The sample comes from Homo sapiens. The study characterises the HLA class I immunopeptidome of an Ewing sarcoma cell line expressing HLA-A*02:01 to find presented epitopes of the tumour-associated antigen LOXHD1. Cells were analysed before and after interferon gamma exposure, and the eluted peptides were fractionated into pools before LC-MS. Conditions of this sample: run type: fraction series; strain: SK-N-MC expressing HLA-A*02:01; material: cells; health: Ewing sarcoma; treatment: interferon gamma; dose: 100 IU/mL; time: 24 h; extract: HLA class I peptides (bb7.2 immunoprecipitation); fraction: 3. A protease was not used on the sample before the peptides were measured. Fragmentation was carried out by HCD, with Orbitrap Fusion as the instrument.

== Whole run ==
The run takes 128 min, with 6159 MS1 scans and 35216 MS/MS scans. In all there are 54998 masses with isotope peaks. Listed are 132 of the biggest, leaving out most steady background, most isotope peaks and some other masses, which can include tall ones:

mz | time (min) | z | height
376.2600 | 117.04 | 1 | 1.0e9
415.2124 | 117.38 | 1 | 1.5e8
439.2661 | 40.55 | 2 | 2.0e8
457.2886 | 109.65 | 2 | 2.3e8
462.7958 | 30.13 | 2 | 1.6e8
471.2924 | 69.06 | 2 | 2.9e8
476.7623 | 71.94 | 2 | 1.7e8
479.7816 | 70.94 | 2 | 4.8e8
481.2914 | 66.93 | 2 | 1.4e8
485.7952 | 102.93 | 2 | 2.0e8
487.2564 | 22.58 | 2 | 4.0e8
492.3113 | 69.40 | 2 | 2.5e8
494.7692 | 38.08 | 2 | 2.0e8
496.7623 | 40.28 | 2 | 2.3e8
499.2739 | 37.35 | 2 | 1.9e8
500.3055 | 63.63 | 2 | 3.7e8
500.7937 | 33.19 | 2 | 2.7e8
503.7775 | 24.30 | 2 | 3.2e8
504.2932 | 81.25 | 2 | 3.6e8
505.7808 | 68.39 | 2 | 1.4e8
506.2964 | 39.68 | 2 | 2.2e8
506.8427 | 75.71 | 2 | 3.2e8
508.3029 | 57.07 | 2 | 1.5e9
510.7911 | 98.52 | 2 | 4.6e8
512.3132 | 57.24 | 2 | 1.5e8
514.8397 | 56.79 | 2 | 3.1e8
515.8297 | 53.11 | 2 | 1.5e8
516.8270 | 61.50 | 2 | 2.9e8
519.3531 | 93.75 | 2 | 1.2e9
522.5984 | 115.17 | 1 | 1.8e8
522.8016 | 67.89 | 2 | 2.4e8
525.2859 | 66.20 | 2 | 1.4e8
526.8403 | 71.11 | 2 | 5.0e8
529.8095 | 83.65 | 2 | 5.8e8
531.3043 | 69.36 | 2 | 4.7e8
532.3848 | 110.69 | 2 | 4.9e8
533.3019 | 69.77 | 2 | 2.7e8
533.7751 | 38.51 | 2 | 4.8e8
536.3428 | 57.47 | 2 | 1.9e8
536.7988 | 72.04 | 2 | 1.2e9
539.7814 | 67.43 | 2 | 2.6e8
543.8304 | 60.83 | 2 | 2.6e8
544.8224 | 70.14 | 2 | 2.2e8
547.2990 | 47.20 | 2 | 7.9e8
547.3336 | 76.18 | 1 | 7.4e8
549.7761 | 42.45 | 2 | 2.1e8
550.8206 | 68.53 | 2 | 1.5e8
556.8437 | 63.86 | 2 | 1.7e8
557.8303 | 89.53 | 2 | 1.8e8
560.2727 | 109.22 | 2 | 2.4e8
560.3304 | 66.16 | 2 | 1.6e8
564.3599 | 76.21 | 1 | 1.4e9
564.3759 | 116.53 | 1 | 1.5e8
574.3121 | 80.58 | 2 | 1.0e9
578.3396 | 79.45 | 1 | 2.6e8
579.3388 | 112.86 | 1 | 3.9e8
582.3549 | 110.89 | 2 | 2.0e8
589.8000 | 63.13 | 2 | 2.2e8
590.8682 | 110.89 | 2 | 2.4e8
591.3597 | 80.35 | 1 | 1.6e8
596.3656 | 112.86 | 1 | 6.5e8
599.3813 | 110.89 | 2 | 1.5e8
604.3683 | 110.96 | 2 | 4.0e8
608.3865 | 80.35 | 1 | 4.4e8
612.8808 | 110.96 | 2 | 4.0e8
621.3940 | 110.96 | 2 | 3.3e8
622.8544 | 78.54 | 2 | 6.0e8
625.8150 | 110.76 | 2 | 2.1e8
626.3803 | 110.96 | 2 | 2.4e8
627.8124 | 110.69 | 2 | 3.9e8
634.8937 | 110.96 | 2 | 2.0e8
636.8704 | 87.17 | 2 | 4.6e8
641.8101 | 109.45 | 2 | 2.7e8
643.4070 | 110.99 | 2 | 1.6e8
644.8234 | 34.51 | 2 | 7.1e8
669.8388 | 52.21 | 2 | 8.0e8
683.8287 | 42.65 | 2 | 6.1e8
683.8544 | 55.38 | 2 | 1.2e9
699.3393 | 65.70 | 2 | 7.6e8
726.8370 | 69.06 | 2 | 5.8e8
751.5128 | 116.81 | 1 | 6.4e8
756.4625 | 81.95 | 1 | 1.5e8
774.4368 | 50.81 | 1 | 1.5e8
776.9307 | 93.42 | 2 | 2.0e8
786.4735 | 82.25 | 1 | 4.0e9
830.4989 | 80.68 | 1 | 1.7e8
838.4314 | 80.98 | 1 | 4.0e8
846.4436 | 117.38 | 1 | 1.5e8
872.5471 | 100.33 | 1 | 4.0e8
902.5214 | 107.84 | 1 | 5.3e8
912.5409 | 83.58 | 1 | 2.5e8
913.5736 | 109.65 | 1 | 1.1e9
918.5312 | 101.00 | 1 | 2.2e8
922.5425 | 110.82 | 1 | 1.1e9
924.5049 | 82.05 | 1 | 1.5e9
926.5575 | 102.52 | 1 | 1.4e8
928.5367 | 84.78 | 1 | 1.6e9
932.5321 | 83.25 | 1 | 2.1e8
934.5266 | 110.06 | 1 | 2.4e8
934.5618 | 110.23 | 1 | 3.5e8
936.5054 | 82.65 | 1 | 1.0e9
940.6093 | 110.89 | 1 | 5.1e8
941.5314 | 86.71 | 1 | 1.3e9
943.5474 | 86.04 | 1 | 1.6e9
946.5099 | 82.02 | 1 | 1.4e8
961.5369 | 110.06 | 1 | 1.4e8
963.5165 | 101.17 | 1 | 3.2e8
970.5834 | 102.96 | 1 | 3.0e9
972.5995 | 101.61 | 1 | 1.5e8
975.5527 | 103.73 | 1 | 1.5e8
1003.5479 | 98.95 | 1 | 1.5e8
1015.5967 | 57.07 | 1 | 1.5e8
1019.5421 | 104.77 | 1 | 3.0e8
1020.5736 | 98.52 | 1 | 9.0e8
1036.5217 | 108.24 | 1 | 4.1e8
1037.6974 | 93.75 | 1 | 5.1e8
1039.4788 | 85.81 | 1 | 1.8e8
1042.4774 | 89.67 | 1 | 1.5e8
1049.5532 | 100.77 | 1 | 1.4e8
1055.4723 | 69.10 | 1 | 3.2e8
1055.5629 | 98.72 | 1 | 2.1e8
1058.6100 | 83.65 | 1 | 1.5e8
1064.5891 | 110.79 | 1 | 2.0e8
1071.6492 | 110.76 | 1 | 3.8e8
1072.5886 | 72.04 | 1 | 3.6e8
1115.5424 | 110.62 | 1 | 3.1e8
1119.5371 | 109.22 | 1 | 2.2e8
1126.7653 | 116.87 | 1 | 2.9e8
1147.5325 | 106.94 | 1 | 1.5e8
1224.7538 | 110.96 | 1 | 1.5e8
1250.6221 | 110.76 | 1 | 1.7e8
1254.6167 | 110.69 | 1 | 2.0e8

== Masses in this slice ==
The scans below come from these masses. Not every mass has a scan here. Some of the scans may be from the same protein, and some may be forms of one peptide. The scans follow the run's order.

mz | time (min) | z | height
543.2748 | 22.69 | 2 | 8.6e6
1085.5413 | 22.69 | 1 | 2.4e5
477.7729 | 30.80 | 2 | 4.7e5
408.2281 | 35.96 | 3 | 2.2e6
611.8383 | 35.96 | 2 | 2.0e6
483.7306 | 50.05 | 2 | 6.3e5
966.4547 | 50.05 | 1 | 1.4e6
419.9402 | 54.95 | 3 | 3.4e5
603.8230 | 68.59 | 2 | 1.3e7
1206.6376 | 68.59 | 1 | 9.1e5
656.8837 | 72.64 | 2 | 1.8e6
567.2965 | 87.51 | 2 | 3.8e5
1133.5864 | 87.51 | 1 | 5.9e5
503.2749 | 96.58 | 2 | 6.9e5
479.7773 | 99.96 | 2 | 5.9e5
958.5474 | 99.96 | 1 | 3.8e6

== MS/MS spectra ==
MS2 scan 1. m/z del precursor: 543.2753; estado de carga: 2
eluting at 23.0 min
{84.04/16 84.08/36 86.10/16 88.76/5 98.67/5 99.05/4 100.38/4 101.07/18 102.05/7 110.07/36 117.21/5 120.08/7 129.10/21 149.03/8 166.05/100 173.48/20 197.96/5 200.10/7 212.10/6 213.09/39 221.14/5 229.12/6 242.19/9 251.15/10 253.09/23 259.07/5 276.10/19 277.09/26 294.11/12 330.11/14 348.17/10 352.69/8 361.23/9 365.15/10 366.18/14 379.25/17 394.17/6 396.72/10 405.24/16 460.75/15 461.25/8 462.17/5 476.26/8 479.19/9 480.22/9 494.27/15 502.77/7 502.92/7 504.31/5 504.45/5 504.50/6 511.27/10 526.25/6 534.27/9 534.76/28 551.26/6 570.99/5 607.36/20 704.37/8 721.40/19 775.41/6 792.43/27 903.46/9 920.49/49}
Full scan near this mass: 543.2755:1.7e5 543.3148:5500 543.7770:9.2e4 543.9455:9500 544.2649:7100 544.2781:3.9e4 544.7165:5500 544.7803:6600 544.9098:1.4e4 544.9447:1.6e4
Fragment assignments:
- 166.05: y1
- 294.11: y2
- 365.15: y3
- 479.19: y4
- 242.19: b2
- 379.25: b3
- 494.27: b4
- 607.36: b5
- 721.40: b6
- 792.43: b7
- 396.72: b7^2+
- 920.49: b8
- 460.75: b8^2+
- 102.05: y1-64
- 276.10: y2-18
- 277.09: y2-17
- 462.17: y4-17
- 361.23: b3-18
- 476.26: b4-18
- 704.37: b6-17
- 352.69: b6-17^2+
- 775.41: b7-17
- 903.46: b8-17
- 511.27: precursor-64^2+
- 534.27: precursor-18^2+
- 534.76: precursor-17^2+
- 200.10: AQ internal
- 229.12: DI internal
- 251.15: LH internal
- 253.09: HD internal
- 366.18: LHD internal
- 480.22: HDIN internal
- 84.04: immonium Q-17
- 84.08: immonium K-17
- 86.10: immonium L/I
- 101.07: immonium Q
- 110.07: immonium H
Best candidate: KLHDINAQM(+15.99) - firm

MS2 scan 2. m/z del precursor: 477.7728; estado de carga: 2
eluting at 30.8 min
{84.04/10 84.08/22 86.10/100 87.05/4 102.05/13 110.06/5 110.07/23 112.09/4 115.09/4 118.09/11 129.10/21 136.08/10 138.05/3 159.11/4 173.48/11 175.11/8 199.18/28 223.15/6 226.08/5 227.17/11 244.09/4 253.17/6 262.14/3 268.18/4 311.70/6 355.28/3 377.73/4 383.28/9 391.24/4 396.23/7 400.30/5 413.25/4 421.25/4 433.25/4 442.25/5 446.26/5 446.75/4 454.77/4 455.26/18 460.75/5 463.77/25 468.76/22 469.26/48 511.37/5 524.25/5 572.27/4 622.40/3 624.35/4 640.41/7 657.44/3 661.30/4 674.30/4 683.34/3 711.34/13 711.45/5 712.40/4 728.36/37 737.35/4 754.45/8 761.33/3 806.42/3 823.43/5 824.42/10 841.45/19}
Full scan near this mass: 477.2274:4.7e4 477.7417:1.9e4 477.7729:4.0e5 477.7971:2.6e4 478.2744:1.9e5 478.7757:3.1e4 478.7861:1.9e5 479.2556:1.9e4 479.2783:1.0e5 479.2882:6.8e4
Fragment assignments: none made
Best candidate: not identified

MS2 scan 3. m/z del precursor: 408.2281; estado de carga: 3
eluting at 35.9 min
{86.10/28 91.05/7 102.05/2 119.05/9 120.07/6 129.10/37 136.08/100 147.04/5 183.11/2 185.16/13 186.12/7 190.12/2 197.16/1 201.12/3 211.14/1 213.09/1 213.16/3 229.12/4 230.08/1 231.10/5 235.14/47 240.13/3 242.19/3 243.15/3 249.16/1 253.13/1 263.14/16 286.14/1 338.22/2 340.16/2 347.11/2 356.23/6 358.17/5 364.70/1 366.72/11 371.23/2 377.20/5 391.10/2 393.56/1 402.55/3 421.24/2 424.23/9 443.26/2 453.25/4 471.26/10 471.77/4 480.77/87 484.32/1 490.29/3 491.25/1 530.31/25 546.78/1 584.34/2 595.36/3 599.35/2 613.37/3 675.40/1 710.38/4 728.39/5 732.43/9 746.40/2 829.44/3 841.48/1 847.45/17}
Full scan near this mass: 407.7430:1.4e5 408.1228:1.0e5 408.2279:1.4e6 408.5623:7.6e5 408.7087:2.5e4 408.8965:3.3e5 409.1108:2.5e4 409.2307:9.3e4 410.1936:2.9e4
Fragment assignments:
- 120.07: y1
- 377.20: y3
- 490.29: y4
- 675.40: y6
- 732.43: y7
- 366.72: y7^2+
- 847.45: y8
- 424.23: y8^2+
- 480.77: y9^2+
- 530.31: y10^2+
- 263.14: b2
- 491.25: b4
- 102.05: y1-18
- 231.10: y2-18
- 471.77: y9-18^2+
- 829.44: b8-17
- 235.14: a2
- 402.55: precursor-17^3+
- 185.16: VI-28 internal
- 186.12: GK internal
- 201.12: ID-28 internal
- 213.16: VI internal
- 229.12: ID internal
- 230.08: DGG internal
- 242.19: KI internal
- 243.15: GGK internal
- 286.14: IDG internal
- 356.23: GGKI internal
- 358.17: DGGK internal
- 371.23: IKE internal
- 86.10: immonium L/I
- 136.08: immonium Y
Best candidate: YVIDGGKIKET - firm

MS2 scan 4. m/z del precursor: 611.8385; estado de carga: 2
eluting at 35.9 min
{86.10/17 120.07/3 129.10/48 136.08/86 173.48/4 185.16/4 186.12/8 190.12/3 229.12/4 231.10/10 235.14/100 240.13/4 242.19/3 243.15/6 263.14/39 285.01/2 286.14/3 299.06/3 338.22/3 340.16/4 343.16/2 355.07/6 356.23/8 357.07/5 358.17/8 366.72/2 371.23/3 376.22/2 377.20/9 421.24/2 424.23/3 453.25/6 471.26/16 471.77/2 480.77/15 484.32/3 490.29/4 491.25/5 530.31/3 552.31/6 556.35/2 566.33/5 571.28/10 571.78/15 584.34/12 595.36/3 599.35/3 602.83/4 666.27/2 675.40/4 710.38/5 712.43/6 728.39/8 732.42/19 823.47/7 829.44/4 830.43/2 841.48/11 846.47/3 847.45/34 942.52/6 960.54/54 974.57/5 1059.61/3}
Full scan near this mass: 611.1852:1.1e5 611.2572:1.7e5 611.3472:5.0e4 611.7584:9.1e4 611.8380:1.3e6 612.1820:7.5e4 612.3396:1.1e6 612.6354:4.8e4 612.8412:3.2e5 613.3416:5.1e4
The same neutral mass as scan 3, in a different charge state and at about the same time. The peaks in common include that scan's y4, y6, y7, y7^2+, y8, y8^2+, y9^2+ and y10^2+.
Fragment assignments:
- 120.07: y1
- 377.20: y3
- 490.29: y4
- 675.40: y6
- 732.42: y7
- 366.72: y7^2+
- 847.45: y8
- 424.23: y8^2+
- 960.54: y9
- 480.77: y9^2+
- 1059.61: y10
- 530.31: y10^2+
- 263.14: b2
- 376.22: b3
- 491.25: b4
- 846.47: b8
- 974.57: b9
- 552.31: b10^2+
- 231.10: y2-18
- 830.43: y8-17
- 942.52: y9-18
- 471.77: y9-18^2+
- 829.44: b8-17
- 235.14: a2
- 602.83: precursor-18^2+
- 186.12: GK internal
- 229.12: ID internal
- 242.19: KI internal
- 243.15: GGK internal
- 286.14: IDG internal
- 343.16: IDGG internal
- 356.23: GGKI internal
- 358.17: DGGK internal
- 371.23: IKE internal
- 86.10: immonium L/I
- 136.08: immonium Y
Best candidate: YVIDGGKIKET - firm

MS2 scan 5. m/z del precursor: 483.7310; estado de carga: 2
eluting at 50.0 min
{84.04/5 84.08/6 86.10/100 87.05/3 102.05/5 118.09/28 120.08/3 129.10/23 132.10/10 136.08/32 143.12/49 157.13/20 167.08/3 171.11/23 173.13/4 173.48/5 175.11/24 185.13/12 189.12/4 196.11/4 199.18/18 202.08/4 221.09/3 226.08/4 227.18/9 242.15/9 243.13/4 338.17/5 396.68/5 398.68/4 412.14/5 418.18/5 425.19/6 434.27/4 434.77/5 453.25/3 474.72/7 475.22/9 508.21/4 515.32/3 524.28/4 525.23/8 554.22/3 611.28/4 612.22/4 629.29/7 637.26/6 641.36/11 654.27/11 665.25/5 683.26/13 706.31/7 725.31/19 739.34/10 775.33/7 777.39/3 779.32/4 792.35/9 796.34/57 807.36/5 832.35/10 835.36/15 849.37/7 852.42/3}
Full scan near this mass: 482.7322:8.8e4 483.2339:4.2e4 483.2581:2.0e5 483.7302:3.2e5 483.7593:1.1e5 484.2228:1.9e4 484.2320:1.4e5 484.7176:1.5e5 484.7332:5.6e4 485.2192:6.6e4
Fragment assignments:
- 118.09: y1
- 175.11: y2
- 338.17: y3
- 185.13: b2
- 629.29: b6
- 792.35: b7
- 849.37: b8
- 611.28: b6-18
- 775.33: b7-17
- 832.35: b8-17
- 157.13: a2
- 474.72: precursor-18^2+
- 475.22: precursor-17^2+
- 84.04: immonium E-18
- 86.10: immonium L/I
- 87.05: immonium N
- 102.05: immonium E
- 136.08: immonium Y
Best candidate: ALENSNYGV - firm

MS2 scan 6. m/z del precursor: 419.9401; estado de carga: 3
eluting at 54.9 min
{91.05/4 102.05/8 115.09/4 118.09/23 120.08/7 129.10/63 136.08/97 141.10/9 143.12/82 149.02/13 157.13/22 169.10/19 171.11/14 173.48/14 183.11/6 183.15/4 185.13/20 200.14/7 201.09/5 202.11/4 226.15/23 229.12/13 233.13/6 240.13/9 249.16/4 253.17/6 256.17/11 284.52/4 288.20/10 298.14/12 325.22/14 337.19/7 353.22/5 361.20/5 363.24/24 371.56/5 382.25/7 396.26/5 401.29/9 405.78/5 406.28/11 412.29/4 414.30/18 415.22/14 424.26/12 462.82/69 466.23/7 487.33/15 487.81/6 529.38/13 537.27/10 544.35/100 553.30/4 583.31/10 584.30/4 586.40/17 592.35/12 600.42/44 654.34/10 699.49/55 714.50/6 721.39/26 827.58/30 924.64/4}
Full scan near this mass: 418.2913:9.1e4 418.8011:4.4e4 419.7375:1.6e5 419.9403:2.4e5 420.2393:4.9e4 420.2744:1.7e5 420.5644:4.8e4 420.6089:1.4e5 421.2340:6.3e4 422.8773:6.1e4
Fragment assignments:
- 288.20: y2
- 401.29: y3
- 529.38: y4
- 600.42: y5
- 699.49: y6
- 827.58: y7
- 414.30: y7^2+
- 924.64: y8
- 462.82: y8^2+
- 544.35: y9^2+
- 363.24: y9^3+
- 171.11: b2
- 405.78: y7-17^2+
- 143.12: a2
- 200.14: AK internal
- 226.15: PK internal
- 325.22: PKV internal
- 396.26: PKVA internal
- 412.29: VAKI internal
- 136.08: immonium Y
Best candidate: GLYPKVAKIRL - firm
Probable second peptide in the scan: ALAPAPAEV, 2+, precursor 419.74. Ions: y1 118.09, b2 185.13, b3 256.17, b4 353.22, y4 415.22, b5 424.26, y6 583.31, b7 592.35, y7 654.34, b8 721.39

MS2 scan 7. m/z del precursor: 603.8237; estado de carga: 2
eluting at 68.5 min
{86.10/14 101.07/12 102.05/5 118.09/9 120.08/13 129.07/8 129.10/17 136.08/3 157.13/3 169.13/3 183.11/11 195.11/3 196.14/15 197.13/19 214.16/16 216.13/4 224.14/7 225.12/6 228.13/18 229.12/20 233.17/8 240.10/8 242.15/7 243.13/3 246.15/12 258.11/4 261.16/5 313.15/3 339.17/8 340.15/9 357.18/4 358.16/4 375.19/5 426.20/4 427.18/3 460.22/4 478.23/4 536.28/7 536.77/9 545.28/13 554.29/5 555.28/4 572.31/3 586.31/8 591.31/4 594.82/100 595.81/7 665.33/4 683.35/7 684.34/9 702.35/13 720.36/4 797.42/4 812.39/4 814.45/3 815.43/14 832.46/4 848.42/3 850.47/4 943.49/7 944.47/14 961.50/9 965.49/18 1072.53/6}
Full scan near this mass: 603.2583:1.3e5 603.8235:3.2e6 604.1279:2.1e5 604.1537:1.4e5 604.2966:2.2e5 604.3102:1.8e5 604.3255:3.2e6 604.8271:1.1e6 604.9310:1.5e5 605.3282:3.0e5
Fragment assignments:
- 118.09: y1
- 246.15: y2
- 375.19: y3
- 850.47: y7
- 965.49: y8
- 242.15: b2
- 357.18: b3
- 572.31: b5
- 832.46: b7
- 961.50: b8
- 545.28: b9^2+
- 228.13: y2-18
- 229.12: y2-17
- 358.16: y3-17
- 224.14: b2-18
- 225.12: b2-17
- 339.17: b3-18
- 340.15: b3-17
- 426.20: b4-18
- 427.18: b4-17
- 554.29: b5-18
- 555.28: b5-17
- 702.35: b6-17
- 814.45: b7-18
- 815.43: b7-17
- 943.49: b8-18
- 944.47: b8-17
- 1072.53: b9-17
- 536.28: b9-18^2+
- 536.77: b9-17^2+
- 101.07: a1
- 214.16: a2
- 594.82: precursor-18^2+
- 216.13: SK internal
- 233.17: FL-28 internal
- 240.10: EQ-18 internal
- 243.13: LE internal
- 258.11: EQ internal
- 261.16: FL internal
- 478.23: DSKF internal
- 86.10: immonium L/I
- 102.05: immonium E
- 120.08: immonium F
Best candidate: QLDSKFLEQV - firm

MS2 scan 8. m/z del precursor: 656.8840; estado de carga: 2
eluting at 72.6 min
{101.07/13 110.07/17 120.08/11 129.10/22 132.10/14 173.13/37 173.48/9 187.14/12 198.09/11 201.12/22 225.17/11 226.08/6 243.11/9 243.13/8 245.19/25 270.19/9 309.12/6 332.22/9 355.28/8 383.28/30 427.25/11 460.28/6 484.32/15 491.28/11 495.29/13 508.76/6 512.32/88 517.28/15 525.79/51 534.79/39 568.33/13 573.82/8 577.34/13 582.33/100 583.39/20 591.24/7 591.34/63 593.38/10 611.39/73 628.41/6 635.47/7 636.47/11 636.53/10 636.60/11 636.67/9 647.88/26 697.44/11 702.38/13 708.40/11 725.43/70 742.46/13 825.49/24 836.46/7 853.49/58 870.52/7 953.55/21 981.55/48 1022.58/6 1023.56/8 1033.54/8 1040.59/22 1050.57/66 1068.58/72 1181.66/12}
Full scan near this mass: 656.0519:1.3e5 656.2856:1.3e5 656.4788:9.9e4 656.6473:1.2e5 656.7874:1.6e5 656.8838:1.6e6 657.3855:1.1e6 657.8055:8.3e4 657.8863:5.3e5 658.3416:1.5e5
Fragment assignments:
- 132.10: y1
- 245.19: y2
- 332.22: y3
- 460.28: y4
- 702.38: y6
- 270.19: b2
- 383.28: b3
- 512.32: b4
- 611.39: b5
- 725.43: b6
- 853.49: b7
- 427.25: b7^2+
- 981.55: b8
- 491.28: b8^2+
- 1068.58: b9
- 534.79: b9^2+
- 1181.66: b10
- 591.34: b10^2+
- 495.29: b4-17
- 593.38: b5-18
- 708.40: b6-17
- 836.46: b7-17
- 1050.57: b9-18
- 525.79: b9-18^2+
- 582.33: b10-18^2+
- 355.28: a3
- 484.32: a4
- 583.39: a5
- 697.44: a6
- 825.49: a7
- 953.55: a8
- 1040.59: a9
- 647.88: precursor-18^2+
- 173.13: SL-28 internal
- 201.12: SL internal
- 243.11: NQ internal
- 243.13: LE internal
- 101.07: immonium Q
Best candidate: RLLEVNQQSLL - firm

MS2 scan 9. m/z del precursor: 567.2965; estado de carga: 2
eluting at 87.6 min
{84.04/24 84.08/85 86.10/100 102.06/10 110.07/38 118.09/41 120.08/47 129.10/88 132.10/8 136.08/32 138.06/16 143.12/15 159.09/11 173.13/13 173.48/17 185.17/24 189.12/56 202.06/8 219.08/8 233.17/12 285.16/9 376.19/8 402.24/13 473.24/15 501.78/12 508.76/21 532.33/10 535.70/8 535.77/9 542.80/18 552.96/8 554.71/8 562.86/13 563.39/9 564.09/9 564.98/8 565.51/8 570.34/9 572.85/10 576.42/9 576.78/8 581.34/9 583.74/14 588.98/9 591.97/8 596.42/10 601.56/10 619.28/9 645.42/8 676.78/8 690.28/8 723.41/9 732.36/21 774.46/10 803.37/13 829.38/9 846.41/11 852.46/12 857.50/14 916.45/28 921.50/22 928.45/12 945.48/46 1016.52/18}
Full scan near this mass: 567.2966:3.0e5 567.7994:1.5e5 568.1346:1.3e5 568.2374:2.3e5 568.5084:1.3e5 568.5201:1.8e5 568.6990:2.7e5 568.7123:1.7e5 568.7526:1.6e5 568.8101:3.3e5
Fragment assignments:
- 118.09: y1
- 189.12: y2
- 402.24: y5
- 376.19: b3
- 619.28: b5
- 732.36: b6
- 846.41: b8
- 945.48: b9
- 1016.52: b10
- 829.38: b8-17
- 928.45: b9-17
- 233.17: a2
- 285.16: NIG internal
- 84.04: immonium E-18
- 86.10: immonium L/I
- 102.06: immonium E
- 120.08: immonium F
Best candidate: FLDENIGGVAV - firm

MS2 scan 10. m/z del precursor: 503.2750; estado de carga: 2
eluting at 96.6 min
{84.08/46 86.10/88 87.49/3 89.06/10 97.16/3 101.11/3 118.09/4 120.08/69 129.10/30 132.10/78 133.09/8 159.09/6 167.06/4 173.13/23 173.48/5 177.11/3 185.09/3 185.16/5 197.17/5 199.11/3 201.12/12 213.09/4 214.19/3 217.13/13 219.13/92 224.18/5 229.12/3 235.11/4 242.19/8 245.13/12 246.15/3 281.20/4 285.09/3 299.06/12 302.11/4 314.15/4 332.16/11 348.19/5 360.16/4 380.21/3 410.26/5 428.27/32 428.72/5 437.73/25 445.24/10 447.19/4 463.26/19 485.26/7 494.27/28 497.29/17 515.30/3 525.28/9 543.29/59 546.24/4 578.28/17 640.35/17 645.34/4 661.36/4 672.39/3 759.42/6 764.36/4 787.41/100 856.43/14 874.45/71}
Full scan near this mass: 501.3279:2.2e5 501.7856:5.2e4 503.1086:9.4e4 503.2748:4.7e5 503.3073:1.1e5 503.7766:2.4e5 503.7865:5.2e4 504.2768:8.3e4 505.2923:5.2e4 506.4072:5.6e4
Fragment assignments:
- 132.10: y1
- 219.13: y2
- 463.26: y4
- 578.28: y5
- 764.36: y6
- 242.19: b2
- 428.27: b3
- 543.29: b4
- 640.35: b5
- 787.41: b6
- 874.45: b7
- 437.73: b7^2+
- 201.12: y2-18
- 348.19: y3-18
- 445.24: y4-18
- 224.18: b2-18
- 410.26: b3-18
- 525.28: b4-18
- 856.43: b7-18
- 428.72: b7-18^2+
- 101.11: a1
- 214.19: a2
- 515.30: a4
- 759.42: a6
- 494.27: precursor-18^2+
- 185.09: DP-28 internal
- 213.09: DP internal
- 217.13: PF-28 internal
- 235.11: FS internal
- 245.13: PF internal
- 302.11: WD internal
- 314.15: PFS-18 internal
- 332.16: PFS internal
- 360.16: DPF internal
- 447.19: DPFS internal
- 546.24: WDPF internal
- 84.08: immonium K-17
- 86.10: immonium L/I
- 120.08: immonium F
- 159.09: immonium W
Best candidate: KLWDPFSL - firm

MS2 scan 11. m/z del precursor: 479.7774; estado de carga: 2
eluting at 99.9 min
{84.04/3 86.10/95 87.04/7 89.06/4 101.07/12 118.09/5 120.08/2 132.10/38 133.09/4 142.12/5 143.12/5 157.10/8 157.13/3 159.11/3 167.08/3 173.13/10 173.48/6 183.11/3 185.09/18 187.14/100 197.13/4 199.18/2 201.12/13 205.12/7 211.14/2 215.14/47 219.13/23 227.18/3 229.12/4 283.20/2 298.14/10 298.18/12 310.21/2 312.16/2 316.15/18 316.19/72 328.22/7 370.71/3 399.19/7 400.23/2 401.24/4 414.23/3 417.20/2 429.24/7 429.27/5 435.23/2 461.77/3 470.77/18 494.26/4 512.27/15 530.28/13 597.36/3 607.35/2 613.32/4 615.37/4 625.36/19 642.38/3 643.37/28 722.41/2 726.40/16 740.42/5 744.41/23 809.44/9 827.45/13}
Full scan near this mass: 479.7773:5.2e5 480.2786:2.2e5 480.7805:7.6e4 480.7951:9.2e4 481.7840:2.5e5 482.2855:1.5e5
Fragment assignments:
- 132.10: y1
- 219.13: y2
- 316.19: y3
- 429.27: y4
- 744.41: y7
- 215.14: b2
- 328.22: b3
- 530.28: b5
- 643.37: b6
- 740.42: b7
- 827.45: b8
- 201.12: y2-18
- 298.18: y3-18
- 613.32: y6-18
- 726.40: y7-18
- 197.13: b2-18
- 310.21: b3-18
- 512.27: b5-18
- 625.36: b6-18
- 722.41: b7-18
- 809.44: b8-18
- 187.14: a2
- 615.37: a6
- 470.77: precursor-18^2+
- 157.10: PS-28 internal
- 167.08: PS-18 internal
- 185.09: PS internal
- 199.18: IL-28 internal
- 211.14: LP internal
- 227.18: IL internal
- 229.12: DL internal
- 298.14: LSD-18 internal
- 316.15: LSD internal
- 429.24: ILSD internal
- 86.10: immonium L/I
Best candidate: TILSDLPSL - firm

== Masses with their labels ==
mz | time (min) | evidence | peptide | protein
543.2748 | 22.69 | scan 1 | KLHDINAQM(+15.99) | AP2B1
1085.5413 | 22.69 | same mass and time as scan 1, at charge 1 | KLHDINAQM(+15.99) | AP2B1
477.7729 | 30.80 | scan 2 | unlabelled | -
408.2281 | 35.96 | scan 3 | YVIDGGKIKET | DHX36
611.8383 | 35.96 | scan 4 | YVIDGGKIKET | DHX36
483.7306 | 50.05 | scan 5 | ALENSNYGV | HEATR5B
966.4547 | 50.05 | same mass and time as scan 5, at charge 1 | ALENSNYGV | HEATR5B
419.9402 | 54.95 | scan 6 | GLYPKVAKIRL | DHX36
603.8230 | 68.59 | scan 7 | QLDSKFLEQV | STAT1
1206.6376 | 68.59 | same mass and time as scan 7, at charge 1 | QLDSKFLEQV | STAT1
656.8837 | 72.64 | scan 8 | RLLEVNQQSLL | SCRIB
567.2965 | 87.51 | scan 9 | FLDENIGGVAV | TET3
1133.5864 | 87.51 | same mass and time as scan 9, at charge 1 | FLDENIGGVAV | TET3
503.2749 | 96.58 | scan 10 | KLWDPFSL | TET3
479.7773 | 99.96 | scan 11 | TILSDLPSL | HEATR5B
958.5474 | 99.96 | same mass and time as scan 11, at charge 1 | TILSDLPSL | HEATR5B

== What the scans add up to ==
- Scans 3, 4 and 6: 2 peptides of ATP-dependent DNA/RNA helicase DHX36 (DHX36, Q9H2U1). These scans cover residues 565-575 and 838-848 of its 1008 residues.
- Scans 5 and 11: 2 peptides of HEAT repeat-containing protein 5B (HEATR5B, Q9P2D3). These scans cover residues 226-234 and 1760-1768 of its 2071 residues.
- Scans 9 and 10: 2 peptides of Methylcytosine dioxygenase TET3 (TET3, O43151). These scans cover residues 1601-1608 and 1646-1656 of its 1795 residues.